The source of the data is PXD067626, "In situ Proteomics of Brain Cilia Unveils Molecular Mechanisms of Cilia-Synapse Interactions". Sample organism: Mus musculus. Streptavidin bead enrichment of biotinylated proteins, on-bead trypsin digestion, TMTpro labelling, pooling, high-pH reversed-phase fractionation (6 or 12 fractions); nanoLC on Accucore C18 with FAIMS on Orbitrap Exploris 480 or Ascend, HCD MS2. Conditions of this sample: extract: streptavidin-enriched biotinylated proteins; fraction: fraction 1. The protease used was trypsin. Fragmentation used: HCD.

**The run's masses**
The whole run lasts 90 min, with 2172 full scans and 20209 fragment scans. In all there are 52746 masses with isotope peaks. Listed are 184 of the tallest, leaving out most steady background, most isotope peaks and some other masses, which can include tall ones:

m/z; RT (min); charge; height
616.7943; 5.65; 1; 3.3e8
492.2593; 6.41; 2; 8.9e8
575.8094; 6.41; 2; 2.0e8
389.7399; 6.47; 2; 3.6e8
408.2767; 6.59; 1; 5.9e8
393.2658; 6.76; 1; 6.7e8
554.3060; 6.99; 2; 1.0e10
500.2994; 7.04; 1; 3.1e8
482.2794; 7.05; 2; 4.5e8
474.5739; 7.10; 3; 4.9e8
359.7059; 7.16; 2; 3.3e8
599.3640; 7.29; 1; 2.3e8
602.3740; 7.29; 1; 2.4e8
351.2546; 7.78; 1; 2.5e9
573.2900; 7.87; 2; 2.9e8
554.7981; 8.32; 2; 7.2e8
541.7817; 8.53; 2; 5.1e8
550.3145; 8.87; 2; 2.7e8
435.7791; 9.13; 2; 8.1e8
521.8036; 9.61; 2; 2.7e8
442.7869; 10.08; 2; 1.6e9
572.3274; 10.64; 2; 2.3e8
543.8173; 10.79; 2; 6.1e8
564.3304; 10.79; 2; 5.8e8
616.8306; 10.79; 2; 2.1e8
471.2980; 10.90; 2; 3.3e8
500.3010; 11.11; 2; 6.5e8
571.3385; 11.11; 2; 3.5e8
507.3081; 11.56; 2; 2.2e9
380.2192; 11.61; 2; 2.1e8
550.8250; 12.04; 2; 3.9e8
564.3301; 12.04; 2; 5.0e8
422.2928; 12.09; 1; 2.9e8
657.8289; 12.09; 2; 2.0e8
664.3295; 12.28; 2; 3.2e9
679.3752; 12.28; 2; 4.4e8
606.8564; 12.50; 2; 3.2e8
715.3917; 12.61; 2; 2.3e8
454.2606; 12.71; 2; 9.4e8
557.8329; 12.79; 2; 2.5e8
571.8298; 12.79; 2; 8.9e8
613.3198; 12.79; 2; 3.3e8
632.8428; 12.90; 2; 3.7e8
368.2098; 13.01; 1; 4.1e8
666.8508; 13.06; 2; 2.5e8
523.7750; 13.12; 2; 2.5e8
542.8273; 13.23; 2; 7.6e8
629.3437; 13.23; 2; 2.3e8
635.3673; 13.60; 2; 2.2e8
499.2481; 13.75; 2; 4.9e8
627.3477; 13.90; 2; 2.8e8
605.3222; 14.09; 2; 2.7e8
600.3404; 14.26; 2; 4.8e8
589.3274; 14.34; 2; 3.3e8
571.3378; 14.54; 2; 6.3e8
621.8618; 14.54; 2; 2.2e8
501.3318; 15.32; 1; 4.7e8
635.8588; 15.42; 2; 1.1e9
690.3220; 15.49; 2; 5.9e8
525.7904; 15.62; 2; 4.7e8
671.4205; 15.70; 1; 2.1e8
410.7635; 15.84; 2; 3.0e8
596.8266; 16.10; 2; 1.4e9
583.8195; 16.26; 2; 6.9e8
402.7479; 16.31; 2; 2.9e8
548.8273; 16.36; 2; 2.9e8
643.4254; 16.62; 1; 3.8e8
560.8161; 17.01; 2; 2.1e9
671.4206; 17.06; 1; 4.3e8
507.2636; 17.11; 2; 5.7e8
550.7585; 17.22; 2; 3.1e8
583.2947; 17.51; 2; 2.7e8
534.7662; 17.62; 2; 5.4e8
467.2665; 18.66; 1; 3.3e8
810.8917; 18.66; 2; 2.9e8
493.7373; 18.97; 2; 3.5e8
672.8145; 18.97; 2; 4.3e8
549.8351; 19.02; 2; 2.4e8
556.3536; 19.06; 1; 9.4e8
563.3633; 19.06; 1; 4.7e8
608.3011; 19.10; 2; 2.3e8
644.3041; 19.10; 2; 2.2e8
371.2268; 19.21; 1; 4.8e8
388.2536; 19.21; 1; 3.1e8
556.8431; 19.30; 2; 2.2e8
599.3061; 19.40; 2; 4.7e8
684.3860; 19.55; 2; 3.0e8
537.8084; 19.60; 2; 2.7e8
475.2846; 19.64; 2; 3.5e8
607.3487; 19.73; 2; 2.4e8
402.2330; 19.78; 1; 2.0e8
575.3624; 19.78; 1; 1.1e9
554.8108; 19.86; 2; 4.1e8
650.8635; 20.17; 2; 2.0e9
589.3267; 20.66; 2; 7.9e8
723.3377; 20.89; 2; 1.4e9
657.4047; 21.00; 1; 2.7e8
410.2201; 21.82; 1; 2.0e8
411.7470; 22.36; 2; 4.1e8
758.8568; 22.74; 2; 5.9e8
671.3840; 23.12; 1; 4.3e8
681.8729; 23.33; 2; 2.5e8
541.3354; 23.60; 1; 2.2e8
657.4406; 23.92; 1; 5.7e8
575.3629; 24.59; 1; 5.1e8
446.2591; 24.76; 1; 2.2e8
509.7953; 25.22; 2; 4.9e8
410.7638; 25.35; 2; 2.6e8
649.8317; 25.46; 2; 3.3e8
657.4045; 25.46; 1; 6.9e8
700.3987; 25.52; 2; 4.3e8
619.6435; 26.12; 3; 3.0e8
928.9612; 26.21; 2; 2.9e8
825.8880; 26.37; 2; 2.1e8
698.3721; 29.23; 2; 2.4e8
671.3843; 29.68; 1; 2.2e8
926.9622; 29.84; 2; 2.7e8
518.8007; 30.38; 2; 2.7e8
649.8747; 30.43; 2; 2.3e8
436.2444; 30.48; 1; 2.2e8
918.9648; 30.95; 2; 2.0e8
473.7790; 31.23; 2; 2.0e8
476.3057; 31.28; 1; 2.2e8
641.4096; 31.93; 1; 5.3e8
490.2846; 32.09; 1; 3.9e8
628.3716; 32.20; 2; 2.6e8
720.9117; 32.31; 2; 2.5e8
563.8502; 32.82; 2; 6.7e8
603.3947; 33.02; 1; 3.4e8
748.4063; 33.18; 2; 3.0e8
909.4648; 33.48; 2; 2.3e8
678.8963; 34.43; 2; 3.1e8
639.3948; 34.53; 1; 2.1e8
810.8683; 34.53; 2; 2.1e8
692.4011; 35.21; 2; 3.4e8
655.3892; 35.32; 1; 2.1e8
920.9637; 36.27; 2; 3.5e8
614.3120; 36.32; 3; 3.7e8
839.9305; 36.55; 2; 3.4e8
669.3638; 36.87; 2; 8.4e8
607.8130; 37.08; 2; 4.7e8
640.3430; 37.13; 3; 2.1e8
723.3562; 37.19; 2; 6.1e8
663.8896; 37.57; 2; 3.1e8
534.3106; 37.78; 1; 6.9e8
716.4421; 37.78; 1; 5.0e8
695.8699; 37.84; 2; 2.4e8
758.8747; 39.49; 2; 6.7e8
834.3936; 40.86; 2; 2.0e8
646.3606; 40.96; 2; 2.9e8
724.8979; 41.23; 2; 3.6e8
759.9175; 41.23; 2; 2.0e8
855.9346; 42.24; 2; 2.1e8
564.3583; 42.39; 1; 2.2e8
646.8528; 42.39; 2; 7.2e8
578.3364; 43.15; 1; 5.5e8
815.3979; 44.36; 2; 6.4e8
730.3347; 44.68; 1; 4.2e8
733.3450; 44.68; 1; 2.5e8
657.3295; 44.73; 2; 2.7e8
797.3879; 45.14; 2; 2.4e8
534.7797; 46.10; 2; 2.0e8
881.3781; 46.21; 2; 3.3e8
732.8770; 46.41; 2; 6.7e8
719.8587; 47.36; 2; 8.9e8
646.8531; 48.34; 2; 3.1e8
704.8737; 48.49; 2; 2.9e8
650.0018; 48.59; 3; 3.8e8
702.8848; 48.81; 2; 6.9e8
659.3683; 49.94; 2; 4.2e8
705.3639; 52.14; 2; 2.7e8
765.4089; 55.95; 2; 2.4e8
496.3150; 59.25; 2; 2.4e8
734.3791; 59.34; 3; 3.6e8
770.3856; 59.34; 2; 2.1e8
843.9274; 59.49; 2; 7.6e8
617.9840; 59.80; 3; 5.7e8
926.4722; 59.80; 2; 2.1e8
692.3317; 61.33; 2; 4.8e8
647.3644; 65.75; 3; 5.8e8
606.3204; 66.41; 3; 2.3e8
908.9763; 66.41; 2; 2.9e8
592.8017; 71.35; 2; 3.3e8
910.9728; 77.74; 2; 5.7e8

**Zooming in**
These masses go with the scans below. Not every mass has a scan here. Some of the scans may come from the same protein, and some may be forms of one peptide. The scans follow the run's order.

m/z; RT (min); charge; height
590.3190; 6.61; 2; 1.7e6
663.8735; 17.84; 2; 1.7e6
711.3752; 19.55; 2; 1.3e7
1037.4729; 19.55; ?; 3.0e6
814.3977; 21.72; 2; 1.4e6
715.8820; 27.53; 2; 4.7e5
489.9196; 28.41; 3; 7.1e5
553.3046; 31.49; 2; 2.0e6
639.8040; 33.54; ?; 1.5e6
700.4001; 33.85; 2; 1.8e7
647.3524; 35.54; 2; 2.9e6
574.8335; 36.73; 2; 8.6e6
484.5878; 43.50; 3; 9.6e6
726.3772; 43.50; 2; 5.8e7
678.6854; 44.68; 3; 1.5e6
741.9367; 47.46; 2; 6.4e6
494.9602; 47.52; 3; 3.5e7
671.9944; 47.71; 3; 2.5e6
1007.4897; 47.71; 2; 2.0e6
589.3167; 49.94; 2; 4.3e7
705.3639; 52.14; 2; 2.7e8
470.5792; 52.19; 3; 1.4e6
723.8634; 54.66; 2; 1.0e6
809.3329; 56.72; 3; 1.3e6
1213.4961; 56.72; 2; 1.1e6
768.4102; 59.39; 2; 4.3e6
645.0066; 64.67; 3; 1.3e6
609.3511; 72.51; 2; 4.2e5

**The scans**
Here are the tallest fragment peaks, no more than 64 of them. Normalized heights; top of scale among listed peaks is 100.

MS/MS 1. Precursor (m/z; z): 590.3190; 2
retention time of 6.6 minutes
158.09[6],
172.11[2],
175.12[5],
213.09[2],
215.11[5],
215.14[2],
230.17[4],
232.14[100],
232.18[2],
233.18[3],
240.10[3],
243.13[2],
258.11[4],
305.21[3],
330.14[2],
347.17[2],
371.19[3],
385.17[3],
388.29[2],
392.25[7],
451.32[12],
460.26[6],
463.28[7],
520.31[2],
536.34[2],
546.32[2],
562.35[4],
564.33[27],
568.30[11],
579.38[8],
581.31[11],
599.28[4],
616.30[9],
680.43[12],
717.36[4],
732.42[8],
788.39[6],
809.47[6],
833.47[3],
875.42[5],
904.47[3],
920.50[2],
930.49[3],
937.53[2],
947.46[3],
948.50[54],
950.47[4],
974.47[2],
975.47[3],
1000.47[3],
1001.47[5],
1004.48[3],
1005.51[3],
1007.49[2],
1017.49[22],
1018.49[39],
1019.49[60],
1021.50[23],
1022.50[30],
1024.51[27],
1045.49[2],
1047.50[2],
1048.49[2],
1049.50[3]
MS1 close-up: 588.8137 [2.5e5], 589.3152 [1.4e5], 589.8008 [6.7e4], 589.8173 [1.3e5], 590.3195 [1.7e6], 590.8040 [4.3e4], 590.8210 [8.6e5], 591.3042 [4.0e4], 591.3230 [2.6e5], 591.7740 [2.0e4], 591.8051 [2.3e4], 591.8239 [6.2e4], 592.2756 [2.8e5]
Peaks accounted for:
  232.14 y2
  948.50 b7
  564.33 b3
  581.31 precursor-H2O++
  616.30 y6
  732.42 b5
  463.28 b2
  392.25 b1
  158.09 y1-NH3
  788.39 y8
  175.12 y1
  215.11 y2-NH3
  599.28 y6-NH3
  717.36 y7
  305.21 intact tag
  833.47 b6
  930.49 b7-H2O
  385.17 internal PATD
  371.19 internal TPAT
  1005.51 b8
  330.14 y3-NH3
  546.32 b3-H2O
  347.17 y3
  536.34 a3
  920.50 a7
Best hit: (tmtpro)-SATPATDGR
Posterior probability: 99%
Competing matches: none

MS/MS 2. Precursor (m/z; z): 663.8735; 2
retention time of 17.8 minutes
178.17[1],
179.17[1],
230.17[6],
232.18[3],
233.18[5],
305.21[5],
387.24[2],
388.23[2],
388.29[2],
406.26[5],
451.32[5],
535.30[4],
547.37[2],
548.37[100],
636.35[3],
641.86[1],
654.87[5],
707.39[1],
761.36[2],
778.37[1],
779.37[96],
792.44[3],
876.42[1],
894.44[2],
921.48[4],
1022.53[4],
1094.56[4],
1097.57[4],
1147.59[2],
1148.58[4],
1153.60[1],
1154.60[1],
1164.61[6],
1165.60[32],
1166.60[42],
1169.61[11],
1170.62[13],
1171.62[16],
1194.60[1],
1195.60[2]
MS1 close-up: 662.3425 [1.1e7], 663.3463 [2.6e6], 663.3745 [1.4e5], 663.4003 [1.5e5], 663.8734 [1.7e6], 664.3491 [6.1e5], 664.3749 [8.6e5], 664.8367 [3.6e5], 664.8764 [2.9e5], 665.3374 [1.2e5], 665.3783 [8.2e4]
Peaks accounted for: -
Best hit: not identified

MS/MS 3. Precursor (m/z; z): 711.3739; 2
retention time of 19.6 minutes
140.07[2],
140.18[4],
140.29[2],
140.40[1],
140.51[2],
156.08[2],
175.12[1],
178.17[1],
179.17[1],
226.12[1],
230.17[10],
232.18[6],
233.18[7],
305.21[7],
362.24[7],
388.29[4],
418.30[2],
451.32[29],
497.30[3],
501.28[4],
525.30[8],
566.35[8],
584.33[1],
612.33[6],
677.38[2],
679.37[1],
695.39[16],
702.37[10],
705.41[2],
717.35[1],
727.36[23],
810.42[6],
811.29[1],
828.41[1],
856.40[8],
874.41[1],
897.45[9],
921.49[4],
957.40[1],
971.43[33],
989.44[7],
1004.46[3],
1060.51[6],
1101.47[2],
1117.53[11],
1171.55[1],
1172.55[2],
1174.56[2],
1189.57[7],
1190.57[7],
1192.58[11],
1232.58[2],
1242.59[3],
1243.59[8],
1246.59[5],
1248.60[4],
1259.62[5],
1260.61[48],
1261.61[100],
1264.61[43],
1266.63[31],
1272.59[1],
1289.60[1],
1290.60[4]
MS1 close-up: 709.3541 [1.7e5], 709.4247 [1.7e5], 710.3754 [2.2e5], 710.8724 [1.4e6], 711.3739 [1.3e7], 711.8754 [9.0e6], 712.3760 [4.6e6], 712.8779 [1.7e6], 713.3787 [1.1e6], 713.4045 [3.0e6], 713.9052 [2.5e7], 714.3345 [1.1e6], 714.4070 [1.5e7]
Peaks accounted for:
  971.43 b6
  451.32 y1
  727.36 b4
  695.39 y3
  702.37 precursor-H2O++
  897.45 y5
  566.35 y2
  525.30 b2
  856.40 b5
  305.21 intact tag
  362.24 b1
  1060.51 y6
  810.42 y4
  612.33 b3
  497.30 a2
  677.38 y3-H2O
  584.33 a3
  828.41 a5
Best hit: (tmtpro)-GYSDEDK(tmtpro)
Posterior probability: 99%
Competing matches: none

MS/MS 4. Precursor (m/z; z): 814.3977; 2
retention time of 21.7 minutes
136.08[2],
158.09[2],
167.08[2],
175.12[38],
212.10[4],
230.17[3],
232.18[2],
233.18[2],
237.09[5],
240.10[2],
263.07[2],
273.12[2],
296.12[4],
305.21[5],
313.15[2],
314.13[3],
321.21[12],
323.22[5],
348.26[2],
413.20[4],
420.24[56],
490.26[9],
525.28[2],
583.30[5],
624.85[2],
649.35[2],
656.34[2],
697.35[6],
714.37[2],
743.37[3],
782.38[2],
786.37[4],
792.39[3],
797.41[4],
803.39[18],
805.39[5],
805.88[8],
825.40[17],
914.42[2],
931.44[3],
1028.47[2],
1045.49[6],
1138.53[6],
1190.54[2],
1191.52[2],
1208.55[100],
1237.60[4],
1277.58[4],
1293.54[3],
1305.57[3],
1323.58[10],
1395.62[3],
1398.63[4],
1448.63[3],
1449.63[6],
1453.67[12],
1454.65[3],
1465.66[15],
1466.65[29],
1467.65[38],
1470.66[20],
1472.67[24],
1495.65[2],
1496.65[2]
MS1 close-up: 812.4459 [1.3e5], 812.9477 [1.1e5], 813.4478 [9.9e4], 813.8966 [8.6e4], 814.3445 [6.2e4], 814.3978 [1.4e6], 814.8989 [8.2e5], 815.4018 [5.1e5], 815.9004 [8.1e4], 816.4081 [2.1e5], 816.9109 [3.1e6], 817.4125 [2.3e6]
Peaks accounted for:
  1208.55 y10
  420.24 b1
  175.12 y1
  803.39 y7
  825.40 b4
  1453.67 b10
  490.26 y4
  805.88 precursor-NH3++
  1045.49 y9
  1138.53 b7
  697.35 b3
  805.39 precursor-H2O++
  305.21 intact tag
  583.30 b2
  786.37 y7-NH3
  797.41 a4
  413.20 internal PSEV
  296.12 internal PSE-H2O
  1237.60 b8
  931.44 y8
  314.13 internal PSE
  158.09 y1-NH3
  313.15 internal QPS
  1191.52 y10-NH3
  273.12 y2-NH3
  1190.54 y10-H2O
  136.08 imm(Y)
  1028.47 y9-NH3
  914.42 y8-NH3
Best hit: (tmtpro)-N(deam)YNQPSEVTDR
Posterior probability: 99%
Competing matches: none

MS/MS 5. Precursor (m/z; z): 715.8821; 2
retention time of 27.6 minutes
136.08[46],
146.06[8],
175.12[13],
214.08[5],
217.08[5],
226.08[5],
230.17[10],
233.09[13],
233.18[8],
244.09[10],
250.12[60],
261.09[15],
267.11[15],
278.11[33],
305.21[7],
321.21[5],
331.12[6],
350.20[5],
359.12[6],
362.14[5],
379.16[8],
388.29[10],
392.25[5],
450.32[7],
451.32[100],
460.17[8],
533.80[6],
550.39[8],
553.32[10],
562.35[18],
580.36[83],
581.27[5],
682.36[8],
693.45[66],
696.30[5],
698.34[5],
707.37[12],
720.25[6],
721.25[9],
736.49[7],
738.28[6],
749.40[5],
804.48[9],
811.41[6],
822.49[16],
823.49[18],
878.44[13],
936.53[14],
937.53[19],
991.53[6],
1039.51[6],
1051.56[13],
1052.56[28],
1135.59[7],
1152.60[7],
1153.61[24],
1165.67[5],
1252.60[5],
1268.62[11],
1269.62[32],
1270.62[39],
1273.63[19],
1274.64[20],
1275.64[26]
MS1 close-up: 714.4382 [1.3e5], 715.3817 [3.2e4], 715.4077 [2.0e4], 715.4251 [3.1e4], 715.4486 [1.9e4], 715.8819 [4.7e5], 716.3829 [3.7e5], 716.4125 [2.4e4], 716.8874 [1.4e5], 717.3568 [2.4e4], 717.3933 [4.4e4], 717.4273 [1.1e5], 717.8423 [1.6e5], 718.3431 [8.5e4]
Peaks accounted for:
  175.12 y1
  878.44 b5
  707.37 precursor-NH3++
  553.32 y4
  682.36 y5
  305.21 intact tag
  991.53 b6
  1039.51 y8
  811.41 y6
  749.40 b4
  392.25 b1
Best hit: (tmtpro)-SVEEELHQR
Posterior probability: 90%
Competing matches: none

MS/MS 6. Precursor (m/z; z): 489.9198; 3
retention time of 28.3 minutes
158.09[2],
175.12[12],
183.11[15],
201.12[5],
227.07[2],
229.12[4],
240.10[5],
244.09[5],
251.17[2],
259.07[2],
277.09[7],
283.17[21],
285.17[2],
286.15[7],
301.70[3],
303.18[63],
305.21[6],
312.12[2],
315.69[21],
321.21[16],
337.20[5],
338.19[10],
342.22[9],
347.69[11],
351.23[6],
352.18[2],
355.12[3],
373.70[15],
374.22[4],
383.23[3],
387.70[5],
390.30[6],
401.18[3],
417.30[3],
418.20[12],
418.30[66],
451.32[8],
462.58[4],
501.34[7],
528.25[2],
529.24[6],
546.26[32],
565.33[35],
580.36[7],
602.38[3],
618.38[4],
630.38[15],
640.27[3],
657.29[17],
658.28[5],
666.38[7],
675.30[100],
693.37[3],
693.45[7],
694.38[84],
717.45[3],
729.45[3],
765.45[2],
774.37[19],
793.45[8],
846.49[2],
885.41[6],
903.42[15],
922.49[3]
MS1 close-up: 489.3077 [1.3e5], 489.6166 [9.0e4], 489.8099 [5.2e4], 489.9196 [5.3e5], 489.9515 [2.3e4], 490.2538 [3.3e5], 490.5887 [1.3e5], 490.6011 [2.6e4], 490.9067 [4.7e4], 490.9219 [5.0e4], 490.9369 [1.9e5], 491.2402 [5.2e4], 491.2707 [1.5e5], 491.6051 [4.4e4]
Peaks accounted for:
  675.30 y5
  694.38 b3
  418.30 b1
  303.18 y2
  565.33 b2
  546.26 y4
  774.37 y6
  657.29 y5-H2O
  630.38 b3-CH4SO
  903.42 y7
  175.12 y1
  418.20 y3
  793.45 b4
  286.15 y2-NH3
  666.38 a3
  501.34 b2-CH4SO
  277.09 internal M(ox)E
  529.24 y4-NH3
  305.21 intact tag
  390.30 a1
  885.41 y7-H2O
  658.28 y5-NH3
  201.12 internal EV-CO
  244.09 internal QD
  229.12 internal EV
  401.18 y3-NH3
  729.45 b4-CH4SO
  922.49 b5
  528.25 y4-H2O
  259.07 internal M(ox)E-H2O
  285.17 y2-H2O
  158.09 y1-NH3
  765.45 a4
Best hit: (tmtpro)-LM(ox)EVEQDQR
Posterior probability: 99%
Competing matches: none

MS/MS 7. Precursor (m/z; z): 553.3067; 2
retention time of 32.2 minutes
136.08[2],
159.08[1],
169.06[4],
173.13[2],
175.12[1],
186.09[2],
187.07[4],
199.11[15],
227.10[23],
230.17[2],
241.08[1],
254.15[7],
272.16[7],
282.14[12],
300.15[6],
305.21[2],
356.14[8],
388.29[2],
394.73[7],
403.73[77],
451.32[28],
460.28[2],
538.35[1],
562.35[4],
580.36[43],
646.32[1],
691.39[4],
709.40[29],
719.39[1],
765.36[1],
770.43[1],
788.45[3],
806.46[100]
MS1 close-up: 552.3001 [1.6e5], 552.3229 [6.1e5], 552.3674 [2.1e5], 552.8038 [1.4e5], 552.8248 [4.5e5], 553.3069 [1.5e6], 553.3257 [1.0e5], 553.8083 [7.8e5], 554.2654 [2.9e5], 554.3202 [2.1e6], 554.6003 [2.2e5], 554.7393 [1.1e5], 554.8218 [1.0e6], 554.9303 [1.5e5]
Peaks accounted for:
  806.46 y4
  403.73 y4++
  580.36 y2
  709.40 y3
  451.32 y1
  227.10 internal PE
  199.11 internal PE-CO
  282.14 b3-H2O
  356.14 internal PEE
  272.16 a3
  394.73 y4-H2O++
  300.15 b3
  562.35 y2-H2O
  187.07 b2
  691.39 y3-H2O
  169.06 b2-H2O
  788.45 y4-H2O
  460.28 y5++
  305.21 intact tag
  159.08 a2
Best hit: (ac)-GSLPEEK(tmtpro)
Posterior probability: 99%
Competing matches: none

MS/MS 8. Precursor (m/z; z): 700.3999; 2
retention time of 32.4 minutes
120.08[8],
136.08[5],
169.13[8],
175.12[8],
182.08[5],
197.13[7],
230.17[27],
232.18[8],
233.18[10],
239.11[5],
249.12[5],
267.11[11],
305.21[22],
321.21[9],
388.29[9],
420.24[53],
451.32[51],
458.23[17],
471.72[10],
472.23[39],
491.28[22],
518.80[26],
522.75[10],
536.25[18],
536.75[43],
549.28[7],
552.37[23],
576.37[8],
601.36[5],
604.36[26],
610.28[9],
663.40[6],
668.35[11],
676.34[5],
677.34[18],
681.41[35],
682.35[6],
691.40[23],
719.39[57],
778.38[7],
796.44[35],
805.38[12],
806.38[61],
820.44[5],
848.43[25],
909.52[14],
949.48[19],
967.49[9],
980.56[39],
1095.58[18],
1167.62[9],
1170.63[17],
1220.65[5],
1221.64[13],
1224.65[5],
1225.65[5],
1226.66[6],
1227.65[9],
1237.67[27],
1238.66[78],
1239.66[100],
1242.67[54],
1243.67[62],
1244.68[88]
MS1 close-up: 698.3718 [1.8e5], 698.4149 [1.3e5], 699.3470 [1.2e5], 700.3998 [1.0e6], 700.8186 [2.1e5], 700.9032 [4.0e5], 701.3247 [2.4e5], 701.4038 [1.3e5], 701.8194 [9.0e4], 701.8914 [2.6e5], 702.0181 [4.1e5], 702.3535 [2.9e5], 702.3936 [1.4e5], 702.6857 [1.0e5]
Peaks accounted for:
  719.39 b4
  420.24 b1
  451.32 y1
  980.56 y6
  681.41 y3
  796.44 y4
  604.36 b3
  848.43 b5
  552.37 y2
  691.40 precursor-H2O++
  491.28 b2
  305.21 intact tag
  949.48 b6
  909.52 y5
  576.37 a3
  663.40 y3-H2O
  820.44 a5
Best hit: (tmtpro)-DAIDETK(tmtpro)
Posterior probability: 99%
Competing matches: none

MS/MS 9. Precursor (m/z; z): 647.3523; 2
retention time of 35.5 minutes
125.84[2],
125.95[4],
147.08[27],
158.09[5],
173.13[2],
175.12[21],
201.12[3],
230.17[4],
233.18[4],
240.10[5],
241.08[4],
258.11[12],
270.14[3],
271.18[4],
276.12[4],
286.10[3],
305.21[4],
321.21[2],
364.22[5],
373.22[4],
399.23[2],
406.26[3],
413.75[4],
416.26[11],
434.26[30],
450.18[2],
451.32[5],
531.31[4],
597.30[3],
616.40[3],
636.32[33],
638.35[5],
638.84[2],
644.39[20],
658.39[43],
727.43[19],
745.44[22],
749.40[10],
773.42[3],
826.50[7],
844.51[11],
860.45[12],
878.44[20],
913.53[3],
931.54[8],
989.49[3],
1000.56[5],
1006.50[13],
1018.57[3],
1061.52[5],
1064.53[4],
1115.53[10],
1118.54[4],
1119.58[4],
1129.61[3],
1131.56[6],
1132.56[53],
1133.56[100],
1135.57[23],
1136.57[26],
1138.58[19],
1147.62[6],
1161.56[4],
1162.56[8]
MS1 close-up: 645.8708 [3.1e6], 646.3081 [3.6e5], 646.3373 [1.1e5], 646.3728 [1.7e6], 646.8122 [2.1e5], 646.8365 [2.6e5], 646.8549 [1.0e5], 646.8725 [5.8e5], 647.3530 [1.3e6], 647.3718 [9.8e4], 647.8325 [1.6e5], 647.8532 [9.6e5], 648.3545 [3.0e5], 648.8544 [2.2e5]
Peaks accounted for:
  658.39 y5
  636.32 b3
  434.26 b1
  175.12 y1
  878.44 b5
  1006.50 b6
  860.45 y7
  416.26 y3
  749.40 b4
  638.35 precursor-H2O++
  158.09 y1-NH3
  271.18 y2-NH3
  1119.58 b7
  305.21 intact tag
  406.26 a1
  773.42 y6
  399.23 y3-NH3
  638.84 precursor-NH3++
Best hit: (tmtpro)-ESDIEQLR
Posterior probability: 99%
Competing matches: none

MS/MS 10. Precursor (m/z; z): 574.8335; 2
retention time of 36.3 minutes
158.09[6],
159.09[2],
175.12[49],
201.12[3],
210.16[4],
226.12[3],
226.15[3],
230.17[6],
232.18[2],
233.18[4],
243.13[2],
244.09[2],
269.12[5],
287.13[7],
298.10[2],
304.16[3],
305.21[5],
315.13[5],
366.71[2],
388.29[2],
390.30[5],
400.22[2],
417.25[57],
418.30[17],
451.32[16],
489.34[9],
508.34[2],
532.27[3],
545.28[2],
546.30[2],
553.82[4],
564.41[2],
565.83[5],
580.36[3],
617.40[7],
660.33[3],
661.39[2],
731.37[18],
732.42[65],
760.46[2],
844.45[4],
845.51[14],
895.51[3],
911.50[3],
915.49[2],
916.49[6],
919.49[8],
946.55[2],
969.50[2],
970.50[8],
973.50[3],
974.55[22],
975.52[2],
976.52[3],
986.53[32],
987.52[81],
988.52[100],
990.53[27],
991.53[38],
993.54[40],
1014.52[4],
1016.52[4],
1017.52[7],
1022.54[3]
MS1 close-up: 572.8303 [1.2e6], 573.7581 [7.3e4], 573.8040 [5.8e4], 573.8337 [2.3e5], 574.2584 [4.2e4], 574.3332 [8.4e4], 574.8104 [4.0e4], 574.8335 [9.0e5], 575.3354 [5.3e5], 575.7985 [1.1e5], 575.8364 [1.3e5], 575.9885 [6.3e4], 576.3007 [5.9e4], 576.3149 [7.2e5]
Peaks accounted for:
  732.42 b4
  417.25 y3
  175.12 y1
  974.55 b6
  731.37 y6
  418.30 b1
  845.51 b5
  489.34 b2
  287.13 y2-NH3
  617.40 b3
  158.09 y1-NH3
  390.30 a1
  565.83 precursor-H2O++
  305.21 intact tag
  315.13 internal AQD
  304.16 y2
  660.33 y5
  532.27 y4
  946.55 a6
  400.22 y3-NH3
Best hit: (tmtpro)-IAQDIER
Posterior probability: 99%
Competing matches: none

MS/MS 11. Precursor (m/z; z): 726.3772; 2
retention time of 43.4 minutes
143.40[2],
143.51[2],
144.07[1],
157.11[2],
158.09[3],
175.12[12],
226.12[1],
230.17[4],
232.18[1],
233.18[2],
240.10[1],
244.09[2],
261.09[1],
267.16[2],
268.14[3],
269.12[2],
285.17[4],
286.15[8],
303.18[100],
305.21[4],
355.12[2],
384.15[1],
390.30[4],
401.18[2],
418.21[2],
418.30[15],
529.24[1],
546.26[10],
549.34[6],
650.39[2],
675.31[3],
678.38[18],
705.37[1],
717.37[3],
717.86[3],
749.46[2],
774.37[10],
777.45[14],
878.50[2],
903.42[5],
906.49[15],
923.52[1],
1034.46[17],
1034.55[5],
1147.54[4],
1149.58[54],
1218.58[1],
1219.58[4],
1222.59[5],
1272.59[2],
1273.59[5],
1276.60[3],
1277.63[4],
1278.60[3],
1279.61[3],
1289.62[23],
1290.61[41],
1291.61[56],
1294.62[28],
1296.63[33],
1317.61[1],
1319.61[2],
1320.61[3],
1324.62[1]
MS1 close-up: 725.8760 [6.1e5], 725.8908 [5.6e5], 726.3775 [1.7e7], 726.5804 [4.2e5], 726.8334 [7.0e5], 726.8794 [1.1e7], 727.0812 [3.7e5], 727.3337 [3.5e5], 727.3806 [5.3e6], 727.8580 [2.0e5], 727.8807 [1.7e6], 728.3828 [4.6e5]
Relative to scan 6, this peptide measures about 16.00 Da lighter. Shared peaks include that scan's b1, y1, y2, y3, y4, y5, y6 and y7. Moved by the same mass: scan 6's b2 to 549.34, b3 to 678.38, b4 to 777.45, b5 to 906.49.
Peaks accounted for:
  303.18 y2
  1149.58 b7
  678.38 b3
  1034.46 y8
  418.30 b1
  906.49 b5
  777.45 b4
  175.12 y1
  546.26 y4
  774.37 y6
  286.15 y2-NH3
  549.34 b2
  1034.55 b6
  903.42 y7
  305.21 intact tag
  390.30 a1
  1277.63 b8
  285.17 y2-H2O
  675.31 y5
  717.86 precursor-NH3++
  717.37 precursor-H2O++
  158.09 y1-NH3
  401.18 y3-NH3
  650.39 a3
  244.09 internal QD
  749.46 a4
  157.11 y1-H2O
  418.21 y3
  878.50 a5
  261.09 internal ME
  529.24 y4-NH3
Best hit: (tmtpro)-LMEVEQDQR
Posterior probability: 99%
Competing matches: none

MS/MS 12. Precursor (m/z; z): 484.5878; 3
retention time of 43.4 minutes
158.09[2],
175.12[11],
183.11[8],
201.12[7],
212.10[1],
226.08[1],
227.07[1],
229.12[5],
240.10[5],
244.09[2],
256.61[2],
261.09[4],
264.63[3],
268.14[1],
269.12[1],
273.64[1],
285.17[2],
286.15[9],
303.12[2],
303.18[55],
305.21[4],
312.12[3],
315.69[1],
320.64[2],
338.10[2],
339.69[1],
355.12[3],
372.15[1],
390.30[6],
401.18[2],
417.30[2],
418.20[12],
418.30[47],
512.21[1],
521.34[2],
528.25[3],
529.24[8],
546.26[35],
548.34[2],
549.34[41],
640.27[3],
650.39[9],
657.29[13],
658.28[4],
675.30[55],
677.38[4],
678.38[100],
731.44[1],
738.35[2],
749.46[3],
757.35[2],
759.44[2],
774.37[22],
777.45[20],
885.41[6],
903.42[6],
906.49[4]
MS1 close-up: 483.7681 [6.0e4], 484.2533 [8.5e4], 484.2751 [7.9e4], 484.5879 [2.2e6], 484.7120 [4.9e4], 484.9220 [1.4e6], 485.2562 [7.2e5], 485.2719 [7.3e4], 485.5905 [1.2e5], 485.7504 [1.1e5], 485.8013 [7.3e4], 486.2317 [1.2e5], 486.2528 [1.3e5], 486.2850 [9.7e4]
Same neutral mass as scan 11, at another charge and at about the same time. The peaks in common include scan 11's b5, y1, y2, y3, y4, y5, y6 and y7.
Peaks accounted for:
  678.38 b3
  675.30 y5
  303.18 y2
  418.30 b1
  549.34 b2
  546.26 y4
  774.37 y6
  777.45 b4
  657.29 y5-H2O
  418.20 y3
  175.12 y1
  286.15 y2-NH3
  650.39 a3
  529.24 y4-NH3
  201.12 internal EV-CO
  903.42 y7
  390.30 a1
  885.41 y7-H2O
  229.12 internal EV
  906.49 b5
  658.28 y5-NH3
  305.21 intact tag
  261.09 internal ME
  749.46 a4
  264.63 y4-H2O++
  528.25 y4-H2O
  401.18 y3-NH3
  521.34 a2
  158.09 y1-NH3
  244.09 internal QD
  759.44 b4-H2O
  285.17 y2-H2O
  757.35 y6-NH3
  273.64 y4++
  372.15 internal QDQ
Best hit: (tmtpro)-LMEVEQDQR
Posterior probability: 99%
Competing matches: none

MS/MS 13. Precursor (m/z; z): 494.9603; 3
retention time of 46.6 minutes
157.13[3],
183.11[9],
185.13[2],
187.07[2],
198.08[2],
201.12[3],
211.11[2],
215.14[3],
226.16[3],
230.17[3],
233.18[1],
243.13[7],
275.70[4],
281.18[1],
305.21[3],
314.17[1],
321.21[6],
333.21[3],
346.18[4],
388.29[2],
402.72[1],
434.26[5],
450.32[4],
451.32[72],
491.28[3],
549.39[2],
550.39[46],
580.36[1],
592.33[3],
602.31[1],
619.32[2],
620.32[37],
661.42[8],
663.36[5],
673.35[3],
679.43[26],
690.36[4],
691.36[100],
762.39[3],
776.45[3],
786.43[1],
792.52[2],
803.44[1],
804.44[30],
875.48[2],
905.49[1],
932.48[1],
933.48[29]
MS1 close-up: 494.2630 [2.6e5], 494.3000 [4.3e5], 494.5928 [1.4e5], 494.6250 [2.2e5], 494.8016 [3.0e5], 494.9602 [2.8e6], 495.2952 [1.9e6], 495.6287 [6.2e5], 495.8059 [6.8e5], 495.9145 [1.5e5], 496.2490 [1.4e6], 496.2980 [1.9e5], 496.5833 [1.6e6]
Peaks accounted for:
  691.36 b4
  451.32 y1
  550.39 y2
  620.32 b3
  804.44 b5
  933.48 b6
  679.43 y3
  661.42 y3-H2O
  243.13 internal LE
  663.36 a4
  434.26 b1
  275.70 y2++
  215.14 internal LE-CO
  776.45 a5
  491.28 b2
  673.35 b4-H2O
  226.16 y1++
  157.13 internal AL-CO
  305.21 intact tag
  592.33 a3
  185.13 internal AL
  792.52 y4
  187.07 internal GE
  905.49 a6
  786.43 b5-H2O
  314.17 internal EAL
  602.31 b3-H2O
Best hit: (tmtpro)-EGEALEVK(tmtpro)
Posterior probability: 99%
Competing matches: none

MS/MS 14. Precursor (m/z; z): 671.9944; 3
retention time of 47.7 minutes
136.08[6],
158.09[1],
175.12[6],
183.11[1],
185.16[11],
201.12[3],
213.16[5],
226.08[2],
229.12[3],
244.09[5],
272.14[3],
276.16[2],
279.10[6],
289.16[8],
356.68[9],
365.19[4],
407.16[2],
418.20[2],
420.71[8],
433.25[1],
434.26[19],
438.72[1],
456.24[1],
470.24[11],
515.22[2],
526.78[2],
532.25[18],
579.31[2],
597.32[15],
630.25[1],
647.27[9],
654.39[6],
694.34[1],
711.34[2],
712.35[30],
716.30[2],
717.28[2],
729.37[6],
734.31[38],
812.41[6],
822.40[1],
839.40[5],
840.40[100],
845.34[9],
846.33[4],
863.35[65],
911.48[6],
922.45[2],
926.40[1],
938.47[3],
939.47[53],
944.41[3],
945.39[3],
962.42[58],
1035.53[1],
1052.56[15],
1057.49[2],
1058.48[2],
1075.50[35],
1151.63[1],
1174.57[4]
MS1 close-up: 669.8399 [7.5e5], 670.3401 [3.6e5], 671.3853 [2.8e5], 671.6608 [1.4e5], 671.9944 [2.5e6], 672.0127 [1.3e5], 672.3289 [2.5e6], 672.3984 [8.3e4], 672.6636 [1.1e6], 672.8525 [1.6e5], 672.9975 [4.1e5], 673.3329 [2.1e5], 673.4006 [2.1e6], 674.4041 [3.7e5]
Peaks accounted for:
  840.40 b4
  863.35 y7
  962.42 y8
  939.47 b5
  734.31 y6
  1075.50 y9
  712.35 b3
  434.26 b1
  532.25 y4
  597.32 b2
  1052.56 b6
  185.16 internal VL-CO
  845.34 y7-H2O
  647.27 y5
  289.16 y2
  136.08 imm(Y)
  812.41 a4
  175.12 y1
  911.48 a5
  279.10 internal YD
  213.16 internal VL
  244.09 internal DQ
  1174.57 y10
  846.33 y7-NH3
  229.12 internal VE
  945.39 y8-NH3
  201.12 internal VE-CO
  944.41 y8-H2O
  272.14 y2-NH3
  579.31 b2-H2O
  1057.49 y9-H2O
  717.28 y6-NH3
  1058.48 y9-NH3
  922.45 b5-NH3
  418.20 y3
  515.22 y4-NH3
  407.16 internal YDQ
  716.30 y6-H2O
  1151.63 b7
  456.24 internal DQVL
  158.09 y1-NH3
  694.34 b3-H2O
  1035.53 b6-NH3
  630.25 y5-NH3
  822.40 b4-H2O
Best hit: (tmtpro)-EYDQVLVESDNENR
Posterior probability: 99%
Competing matches: none

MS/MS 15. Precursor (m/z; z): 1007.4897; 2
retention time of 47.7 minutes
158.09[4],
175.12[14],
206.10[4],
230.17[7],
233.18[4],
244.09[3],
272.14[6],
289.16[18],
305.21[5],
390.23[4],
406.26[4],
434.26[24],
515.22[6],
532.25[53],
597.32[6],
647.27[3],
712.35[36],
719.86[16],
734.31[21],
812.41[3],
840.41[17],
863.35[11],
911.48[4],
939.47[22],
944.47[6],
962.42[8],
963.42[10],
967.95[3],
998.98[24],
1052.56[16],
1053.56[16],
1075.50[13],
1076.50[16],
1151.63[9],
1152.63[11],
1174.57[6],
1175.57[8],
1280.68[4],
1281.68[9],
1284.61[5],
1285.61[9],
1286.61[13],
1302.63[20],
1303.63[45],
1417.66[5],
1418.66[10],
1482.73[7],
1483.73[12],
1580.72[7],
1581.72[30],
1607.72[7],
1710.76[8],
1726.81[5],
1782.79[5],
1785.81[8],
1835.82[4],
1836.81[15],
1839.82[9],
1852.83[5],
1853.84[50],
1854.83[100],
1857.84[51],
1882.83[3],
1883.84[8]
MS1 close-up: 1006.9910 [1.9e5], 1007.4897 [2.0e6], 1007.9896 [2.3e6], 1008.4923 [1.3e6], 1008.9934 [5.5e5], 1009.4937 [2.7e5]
Same neutral mass as scan 14, at another charge and at about the same time. Shared peaks include scan 14's y2, y4, y5, y6, y7, y8, y9 and y10.
Peaks accounted for:
  532.25 y4
  712.35 b3
  998.98 precursor-NH3++
  434.26 b1
  939.47 b5
  734.31 y6
  1302.63 y11
  289.16 y2
  840.41 b4
  1053.56 b6 13C
  1076.50 y9 13C
  1052.56 b6
  175.12 y1
  1075.50 y9
  1286.61 y11-NH3 13C
  1483.73 b10 13C
  863.35 y7
  1152.63 b7 13C
  963.42 y8 13C
  1285.61 y11-NH3
  1151.63 b7
  962.42 y8
  1175.57 y10 13C
  1580.72 y13
  1482.73 b10
  272.14 y2-NH3
  515.22 y4-NH3
  597.32 b2
  1174.57 y10
  1417.66 y12
  305.21 intact tag
  1284.61 y11-H2O
  911.48 a5
  158.09 y1-NH3
  406.26 a1
  1280.68 b8
  244.09 internal DQ
  647.27 y5
  812.41 a4
Best hit: (tmtpro)-EYDQVLVESDNENR
Posterior probability: 99%
Competing matches: none

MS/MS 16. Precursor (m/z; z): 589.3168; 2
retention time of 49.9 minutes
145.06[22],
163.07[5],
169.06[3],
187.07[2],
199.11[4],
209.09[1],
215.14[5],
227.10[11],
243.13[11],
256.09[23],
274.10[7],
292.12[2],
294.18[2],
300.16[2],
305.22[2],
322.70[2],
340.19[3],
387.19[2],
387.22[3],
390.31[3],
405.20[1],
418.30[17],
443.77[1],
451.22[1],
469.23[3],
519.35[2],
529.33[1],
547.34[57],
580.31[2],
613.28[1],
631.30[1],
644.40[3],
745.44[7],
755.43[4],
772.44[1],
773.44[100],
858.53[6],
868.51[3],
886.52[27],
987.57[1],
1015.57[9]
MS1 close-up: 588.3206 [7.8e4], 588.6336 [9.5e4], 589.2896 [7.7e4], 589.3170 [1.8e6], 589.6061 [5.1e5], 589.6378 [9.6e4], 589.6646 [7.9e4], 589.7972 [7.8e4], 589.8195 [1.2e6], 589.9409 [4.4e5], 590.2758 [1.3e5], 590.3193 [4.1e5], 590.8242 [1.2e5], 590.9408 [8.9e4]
Peaks accounted for:
  773.44 b4
  547.34 b2
  886.52 b5
  145.06 y2-H2O
  418.30 b1
  243.13 internal EL
  227.10 internal EP
  1015.57 b6
  745.44 a4
  274.10 y3-H2O
  858.53 a5
  163.07 y2
  215.14 internal EL-CO
  199.11 internal EP-CO
  755.43 b4-H2O
  469.23 internal EPEL
  390.31 a1
  169.06 internal EG-H2O
  340.19 internal PEL
  868.51 b5-H2O
  644.40 b3
  292.12 y3
  519.35 a2
  187.07 internal EG
  387.19 y4-H2O
  580.31 precursor-H2O++
  300.16 internal LEG
  305.22 intact tag
  631.30 y6
  987.57 a6
  613.28 y6-H2O
  529.33 b2-H2O
  405.20 y4
  209.09 internal EP-H2O
Best hit: (tmtpro)-IEPELEGS
Posterior probability: 99%
Competing matches: none

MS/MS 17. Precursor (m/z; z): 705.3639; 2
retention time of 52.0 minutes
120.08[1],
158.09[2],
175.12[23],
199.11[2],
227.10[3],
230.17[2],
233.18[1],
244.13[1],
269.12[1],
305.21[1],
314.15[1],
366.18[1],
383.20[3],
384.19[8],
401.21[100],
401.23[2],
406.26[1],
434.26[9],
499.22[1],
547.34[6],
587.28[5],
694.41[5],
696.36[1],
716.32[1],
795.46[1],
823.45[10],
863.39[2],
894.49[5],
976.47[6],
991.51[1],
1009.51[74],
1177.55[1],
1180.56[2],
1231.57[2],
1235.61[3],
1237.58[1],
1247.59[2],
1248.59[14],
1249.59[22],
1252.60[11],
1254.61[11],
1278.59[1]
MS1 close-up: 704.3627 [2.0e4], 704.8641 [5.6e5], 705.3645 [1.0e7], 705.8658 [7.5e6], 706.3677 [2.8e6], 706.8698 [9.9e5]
Peaks accounted for:
  401.21 y3
  1009.51 b6
  175.12 y1
  823.45 b4
  434.26 b1
  384.19 y3-NH3
  547.34 b2
  976.47 y8
  694.41 b3
  587.28 y5
  894.49 b5
  227.10 internal PE
  1235.61 b8
  383.20 y3-H2O
  863.39 y7
  199.11 internal PE-CO
  158.09 y1-NH3
  696.36 precursor-H2O++
  991.51 b6-H2O
  406.26 a1
  499.22 y4-NH3
  795.46 a4
  716.32 y6
  305.21 intact tag
  120.08 imm(F)
Best hit: (tmtpro)-ELFEADPER
Posterior probability: 99%
Competing matches: none

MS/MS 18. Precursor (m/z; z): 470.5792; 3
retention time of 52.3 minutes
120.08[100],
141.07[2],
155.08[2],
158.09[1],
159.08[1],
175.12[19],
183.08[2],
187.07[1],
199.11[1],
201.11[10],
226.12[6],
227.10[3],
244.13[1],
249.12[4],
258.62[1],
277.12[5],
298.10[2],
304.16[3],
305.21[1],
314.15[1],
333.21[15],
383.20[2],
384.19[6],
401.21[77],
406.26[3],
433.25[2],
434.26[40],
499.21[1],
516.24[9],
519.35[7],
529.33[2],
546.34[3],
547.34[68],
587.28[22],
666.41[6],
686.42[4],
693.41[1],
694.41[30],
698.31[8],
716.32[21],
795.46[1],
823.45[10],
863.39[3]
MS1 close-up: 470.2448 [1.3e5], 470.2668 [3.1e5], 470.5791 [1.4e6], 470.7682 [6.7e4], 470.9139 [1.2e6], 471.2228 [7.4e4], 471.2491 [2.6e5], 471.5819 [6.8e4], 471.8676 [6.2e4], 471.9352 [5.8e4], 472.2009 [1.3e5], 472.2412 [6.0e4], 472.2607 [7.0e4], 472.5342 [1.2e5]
The same neutral mass as scan 17, in a different charge state and at about the same time. The peaks in common include that scan's b2, b3, b4, y1, y3, y5, y6 and y7.
Peaks accounted for:
  120.08 imm(F)
  401.21 y3
  547.34 b2
  434.26 b1
  694.41 b3
  587.28 y5
  716.32 y6
  175.12 y1
  201.11 y3++
  823.45 b4
  516.24 y4
  698.31 y6-H2O
  519.35 a2
  666.41 a3
  384.19 y3-NH3
  277.12 internal FE
  249.12 internal FE-CO
  863.39 y7
  406.26 a1
  304.16 y2
  227.10 internal PE
  383.20 y3-H2O
  529.33 b2-H2O
  305.21 intact tag
  187.07 internal AD
  199.11 internal PE-CO
  258.62 y4++
  499.21 y4-NH3
  795.46 a4
  158.09 y1-NH3
  159.08 internal AD-CO
Best hit: (tmtpro)-ELFEADPER
Posterior probability: 99%
Competing matches: none

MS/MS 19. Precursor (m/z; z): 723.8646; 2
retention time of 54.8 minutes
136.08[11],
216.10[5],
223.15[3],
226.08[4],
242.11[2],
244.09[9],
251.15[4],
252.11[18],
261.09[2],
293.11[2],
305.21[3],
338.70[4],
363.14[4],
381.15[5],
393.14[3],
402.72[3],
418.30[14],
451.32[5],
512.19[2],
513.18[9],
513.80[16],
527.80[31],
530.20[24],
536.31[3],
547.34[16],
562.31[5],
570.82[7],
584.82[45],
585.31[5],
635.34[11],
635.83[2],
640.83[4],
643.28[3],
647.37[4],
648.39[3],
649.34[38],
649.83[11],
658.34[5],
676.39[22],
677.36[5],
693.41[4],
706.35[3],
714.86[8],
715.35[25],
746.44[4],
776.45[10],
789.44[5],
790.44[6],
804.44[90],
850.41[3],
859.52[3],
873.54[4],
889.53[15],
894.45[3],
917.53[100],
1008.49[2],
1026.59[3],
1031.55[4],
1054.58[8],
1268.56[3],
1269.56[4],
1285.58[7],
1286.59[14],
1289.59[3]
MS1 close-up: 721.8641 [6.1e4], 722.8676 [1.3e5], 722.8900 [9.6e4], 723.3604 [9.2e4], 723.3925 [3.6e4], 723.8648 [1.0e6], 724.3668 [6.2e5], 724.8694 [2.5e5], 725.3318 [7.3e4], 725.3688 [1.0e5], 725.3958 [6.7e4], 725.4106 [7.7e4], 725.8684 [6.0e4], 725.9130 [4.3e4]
Peaks accounted for:
  917.53 b5
  804.44 b4
  584.82 b7++
  649.34 b8++
  527.80 b6++
  715.35 precursor-NH3++
  530.20 y4
  676.39 b3
  252.11 internal HN
  547.34 b2
  889.53 a5
  418.30 b1
  776.45 a4
  244.09 internal NE
  513.18 y4-NH3
  714.86 precursor-H2O++
  1054.58 b6
  381.15 internal HNE
  216.10 internal NE-CO
  363.14 internal HNE-H2O
  640.83 b8-NH3++
  226.08 internal NE-H2O
  251.15 internal LH
  643.28 y5
  648.39 a3
  1026.59 a6
  223.15 internal LH-CO
  393.14 y3
  305.21 intact tag
  512.19 y4-H2O
  261.09 y2-H2O
Best hit: (tmtpro)-LEEQLHNEM
Posterior probability: 99%
Competing matches: none

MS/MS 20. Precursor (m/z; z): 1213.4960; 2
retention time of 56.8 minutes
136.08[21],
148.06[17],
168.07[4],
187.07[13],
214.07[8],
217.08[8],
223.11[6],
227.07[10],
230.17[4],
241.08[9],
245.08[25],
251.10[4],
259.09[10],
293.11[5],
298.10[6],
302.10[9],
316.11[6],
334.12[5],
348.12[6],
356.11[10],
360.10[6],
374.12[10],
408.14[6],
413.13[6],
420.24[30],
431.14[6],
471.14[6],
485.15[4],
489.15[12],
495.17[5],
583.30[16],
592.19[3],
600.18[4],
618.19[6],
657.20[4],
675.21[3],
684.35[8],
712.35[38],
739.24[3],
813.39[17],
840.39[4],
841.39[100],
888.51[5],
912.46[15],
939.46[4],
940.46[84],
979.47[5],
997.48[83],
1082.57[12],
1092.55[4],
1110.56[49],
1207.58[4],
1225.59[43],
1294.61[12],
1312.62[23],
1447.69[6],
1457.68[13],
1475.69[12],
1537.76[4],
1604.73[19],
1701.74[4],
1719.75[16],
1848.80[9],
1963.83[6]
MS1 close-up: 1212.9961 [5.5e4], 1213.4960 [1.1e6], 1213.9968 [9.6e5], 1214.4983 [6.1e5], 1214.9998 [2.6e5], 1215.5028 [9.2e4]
Peaks accounted for:
  841.39 b4
  940.46 b5
  997.48 b6
  1110.56 b7
  1225.59 b8
  712.35 b3
  420.24 b1
  245.08 internal ED
  1312.62 b9
  136.08 imm(Y)
  1604.73 b11
  813.39 a4
  148.06 y1
  583.30 b2
  1719.75 b12
  912.46 a5
  187.07 internal EG
  1457.68 b10-H2O
  1294.61 b9-H2O
  1475.69 b10
  1082.57 a7
  489.15 internal EDED
  356.11 internal EDE-H2O
  259.09 y2-H2O
  227.07 internal ED-H2O
  374.12 internal EDE
  302.10 internal DEG
  1848.80 b13
  684.35 a3
  217.08 internal ED-CO
  431.14 internal EDEG
  1963.83 b14
  408.14 internal YED
  360.10 internal DED
  316.11 y3-H2O
  223.11 internal SY-CO
  1447.69 a10
  495.17 internal DSYE
  293.11 internal YE
  979.47 b6-H2O
  334.12 y3
  1701.74 b12-H2O
  251.10 internal SY
  1207.58 b8-H2O
  1092.55 b7-H2O
Best hit: (tmtpro)-DYEEVGIDSYEDEDEGEE
Posterior probability: 99%
Competing matches: none

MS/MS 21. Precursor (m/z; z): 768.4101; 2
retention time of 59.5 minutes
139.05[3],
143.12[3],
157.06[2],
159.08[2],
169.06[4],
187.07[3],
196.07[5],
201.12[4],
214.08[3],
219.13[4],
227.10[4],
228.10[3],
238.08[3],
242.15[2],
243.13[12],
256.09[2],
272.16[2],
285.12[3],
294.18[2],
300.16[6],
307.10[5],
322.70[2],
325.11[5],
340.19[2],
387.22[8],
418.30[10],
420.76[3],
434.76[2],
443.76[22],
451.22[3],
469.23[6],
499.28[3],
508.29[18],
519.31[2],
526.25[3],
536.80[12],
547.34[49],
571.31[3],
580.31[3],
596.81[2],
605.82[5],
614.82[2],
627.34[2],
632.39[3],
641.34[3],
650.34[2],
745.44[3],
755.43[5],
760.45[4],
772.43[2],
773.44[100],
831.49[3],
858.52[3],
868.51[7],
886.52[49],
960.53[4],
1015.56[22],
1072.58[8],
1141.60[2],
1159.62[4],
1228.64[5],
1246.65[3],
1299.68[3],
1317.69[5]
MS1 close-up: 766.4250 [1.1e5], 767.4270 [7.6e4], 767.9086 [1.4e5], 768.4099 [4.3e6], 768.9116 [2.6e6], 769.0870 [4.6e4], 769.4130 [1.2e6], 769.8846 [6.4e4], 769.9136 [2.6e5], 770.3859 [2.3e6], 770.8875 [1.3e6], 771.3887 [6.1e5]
Against scan 16, the neutral mass is about 358.19 Da heavier. Shared peaks include that scan's b1, b2, b4, b5 and b6.
Peaks accounted for:
  773.44 b4
  886.52 b5
  547.34 b2
  1015.56 b6
  243.13 internal EL
  418.30 b1
  1072.58 b7
  868.51 b5-H2O
  469.23 internal EPEL
  300.16 internal LEG
  755.43 b4-H2O
  1228.64 b9-H2O
  1317.69 b10
  227.10 internal EP
  1159.62 b8
  169.06 internal EG-H2O
  201.12 y2-H2O
  219.13 y2
  858.52 a5
  187.07 internal EG
  1246.65 b9
  1299.68 b10-H2O
  745.44 a4
  526.25 internal PELEG
  340.19 internal PEL
  159.08 internal SA
  1141.60 b8-H2O
  272.16 y3-H2O
Best hit: (tmtpro)-IEPELEGSSAVT
Posterior probability: 99%
Competing matches: none

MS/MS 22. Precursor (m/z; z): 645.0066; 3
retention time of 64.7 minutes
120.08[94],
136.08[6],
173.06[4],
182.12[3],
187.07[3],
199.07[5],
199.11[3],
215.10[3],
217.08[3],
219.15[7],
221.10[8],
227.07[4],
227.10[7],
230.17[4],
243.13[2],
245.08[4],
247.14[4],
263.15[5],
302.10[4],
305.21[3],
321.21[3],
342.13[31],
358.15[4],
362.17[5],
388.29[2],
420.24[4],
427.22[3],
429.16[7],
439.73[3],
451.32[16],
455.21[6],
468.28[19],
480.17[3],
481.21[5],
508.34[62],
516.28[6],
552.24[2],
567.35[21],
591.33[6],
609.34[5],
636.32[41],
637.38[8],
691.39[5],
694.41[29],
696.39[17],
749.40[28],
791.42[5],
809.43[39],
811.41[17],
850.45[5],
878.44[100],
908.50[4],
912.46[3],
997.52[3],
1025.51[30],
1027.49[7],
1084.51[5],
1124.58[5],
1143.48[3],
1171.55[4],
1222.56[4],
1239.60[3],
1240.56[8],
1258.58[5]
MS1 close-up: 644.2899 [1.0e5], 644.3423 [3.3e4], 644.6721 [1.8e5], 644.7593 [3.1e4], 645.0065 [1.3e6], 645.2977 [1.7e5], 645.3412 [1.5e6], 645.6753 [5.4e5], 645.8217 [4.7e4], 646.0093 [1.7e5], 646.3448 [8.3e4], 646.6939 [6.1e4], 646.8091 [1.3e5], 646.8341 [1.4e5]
Peaks accounted for:
  878.44 b5
  120.08 imm(F)
  508.34 y2
  636.32 b3
  809.43 y5
  1025.51 b6
  694.41 y4
  749.40 b4
  451.32 y1
  637.38 y3
  219.15 internal FV-CO
  362.17 internal FVD
  791.42 y5-H2O
  1124.58 b7
  850.45 a5
  199.07 internal TD-H2O
  908.50 y6
  173.06 internal DG
  247.14 internal FV
  302.10 internal DGE
  420.24 b1
  187.07 internal GE
  997.52 a6
  305.21 intact tag
  215.10 internal VD
  1239.60 b8
  217.08 internal TD
  243.13 internal LE
Best hit: (tmtpro)-DTDLEFVDGEGK(tmtpro)
Posterior probability: 99%
Competing matches: none

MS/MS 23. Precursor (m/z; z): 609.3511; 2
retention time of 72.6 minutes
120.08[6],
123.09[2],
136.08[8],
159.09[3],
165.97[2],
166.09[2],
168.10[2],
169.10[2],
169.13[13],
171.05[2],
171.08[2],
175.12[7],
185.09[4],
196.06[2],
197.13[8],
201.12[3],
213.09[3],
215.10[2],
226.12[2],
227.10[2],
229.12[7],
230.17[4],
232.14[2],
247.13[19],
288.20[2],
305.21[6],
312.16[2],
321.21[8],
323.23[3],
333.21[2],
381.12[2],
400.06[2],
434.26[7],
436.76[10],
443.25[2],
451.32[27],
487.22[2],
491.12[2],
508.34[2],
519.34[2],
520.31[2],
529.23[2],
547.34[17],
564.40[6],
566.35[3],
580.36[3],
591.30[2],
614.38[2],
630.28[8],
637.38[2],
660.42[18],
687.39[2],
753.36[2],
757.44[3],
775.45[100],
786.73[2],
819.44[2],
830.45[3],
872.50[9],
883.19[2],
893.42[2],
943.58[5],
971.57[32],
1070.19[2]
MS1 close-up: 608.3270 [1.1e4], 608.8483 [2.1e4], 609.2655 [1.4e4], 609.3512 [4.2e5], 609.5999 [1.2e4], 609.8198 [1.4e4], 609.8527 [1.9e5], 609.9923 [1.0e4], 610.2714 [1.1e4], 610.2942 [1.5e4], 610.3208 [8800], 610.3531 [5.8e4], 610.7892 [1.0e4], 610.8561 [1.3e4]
Peaks accounted for:
  775.45 b4
  971.57 b6
  247.13 y2
  660.42 b3
  547.34 b2
  169.13 internal PV-CO
  872.50 b5
  197.13 internal PV
  434.26 b1
  229.12 y2-H2O
  305.21 intact tag
  943.58 a6
  185.09 internal DP-CO
  213.09 internal DP
  757.44 b4-H2O
  443.25 y4
  312.16 internal DPV
  519.34 a2
Best hit: (tmtpro)-EIIDPVLD
Posterior probability: 98%
Competing matches: none

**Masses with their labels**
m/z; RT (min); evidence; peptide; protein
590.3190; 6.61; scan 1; (tmtpro)-SATPATDGR; Camkv
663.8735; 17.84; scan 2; no label; -
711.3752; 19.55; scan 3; (tmtpro)-GYSDEDK(tmtpro); Gnaq
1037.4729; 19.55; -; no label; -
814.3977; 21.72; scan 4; (tmtpro)-N(deam)YNQPSEVTDR; Camkv
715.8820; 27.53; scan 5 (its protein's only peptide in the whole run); (tmtpro)-SVEEELHQR; Map4k3 (rests on one peptide)
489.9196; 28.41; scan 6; (tmtpro)-LM(ox)EVEQDQR; Camkv
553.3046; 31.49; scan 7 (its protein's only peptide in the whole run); (ac)-GSLPEEK(tmtpro); Acox3 (rests on one peptide)
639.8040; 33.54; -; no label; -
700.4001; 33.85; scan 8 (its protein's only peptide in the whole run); (tmtpro)-DAIDETK(tmtpro); Pla2g7 (rests on one peptide)
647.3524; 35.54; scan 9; (tmtpro)-ESDIEQLR; Rock1
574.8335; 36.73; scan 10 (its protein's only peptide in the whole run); (tmtpro)-IAQDIER; Agtpbp1 (rests on one peptide)
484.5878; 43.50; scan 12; (tmtpro)-LMEVEQDQR; Camkv
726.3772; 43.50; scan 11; (tmtpro)-LMEVEQDQR; Camkv
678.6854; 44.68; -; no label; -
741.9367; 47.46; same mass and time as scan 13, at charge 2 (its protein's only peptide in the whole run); (tmtpro)-EGEALEVK(tmtpro); Tomm70 (rests on one peptide)
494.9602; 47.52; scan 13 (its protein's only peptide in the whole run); (tmtpro)-EGEALEVK(tmtpro); Tomm70 (rests on one peptide)
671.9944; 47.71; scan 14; (tmtpro)-EYDQVLVESDNENR; Gnaq (or a close relative)
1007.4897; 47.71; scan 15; (tmtpro)-EYDQVLVESDNENR; Gnaq (or a close relative)
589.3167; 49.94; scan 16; (tmtpro)-IEPELEGS; Gpi
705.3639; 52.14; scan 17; (tmtpro)-ELFEADPER; Gpi
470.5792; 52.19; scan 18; (tmtpro)-ELFEADPER; Gpi
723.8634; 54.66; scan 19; (tmtpro)-LEEQLHNEM; Rock1
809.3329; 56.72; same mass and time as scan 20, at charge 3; (tmtpro)-DYEEVGIDSYEDEDEGEE; Tuba4a
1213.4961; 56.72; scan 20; (tmtpro)-DYEEVGIDSYEDEDEGEE; Tuba4a
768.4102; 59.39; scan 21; (tmtpro)-IEPELEGSSAVT; Gpi
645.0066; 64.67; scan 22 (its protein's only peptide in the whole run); (tmtpro)-DTDLEFVDGEGK(tmtpro); Lgi3 (rests on one peptide)
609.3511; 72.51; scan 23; (tmtpro)-EIIDPVLD; Tuba4a

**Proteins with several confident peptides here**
- Scans 1, 4, 6, 11 and 12: 3 peptides of CaM kinase-like vesicle-associated protein (Camkv, Q3UHL1). These scans cover residues 13-23, 266-274 and 436-444 of its 512 residues.
- Scans 3, 14 and 15: 2 peptides of Guanine nucleotide-binding protein G(q) subunit alpha (Gnaq, P21279). These scans cover residues 66-72 and 234-247 of its 359 residues. 1 of the peptides could also come from a close relative.
- Scans 9 and 19: 2 peptides of Rho-associated protein kinase 1 (Rock1, P70335). These scans cover residues 435-443 and 1084-1091 of its 1354 residues.
- Scans 16, 17, 18 and 21: 3 peptides of Glucose-6-phosphate isomerase (Gpi, P06745). These scans cover residues 28-36 and 525-536 of its 558 residues.
- Scans 20 and 23: 2 peptides of Tubulin alpha-4A chain (Tuba4a, P68368). These scans cover residues 113-120 and 431-448 of its 448 residues.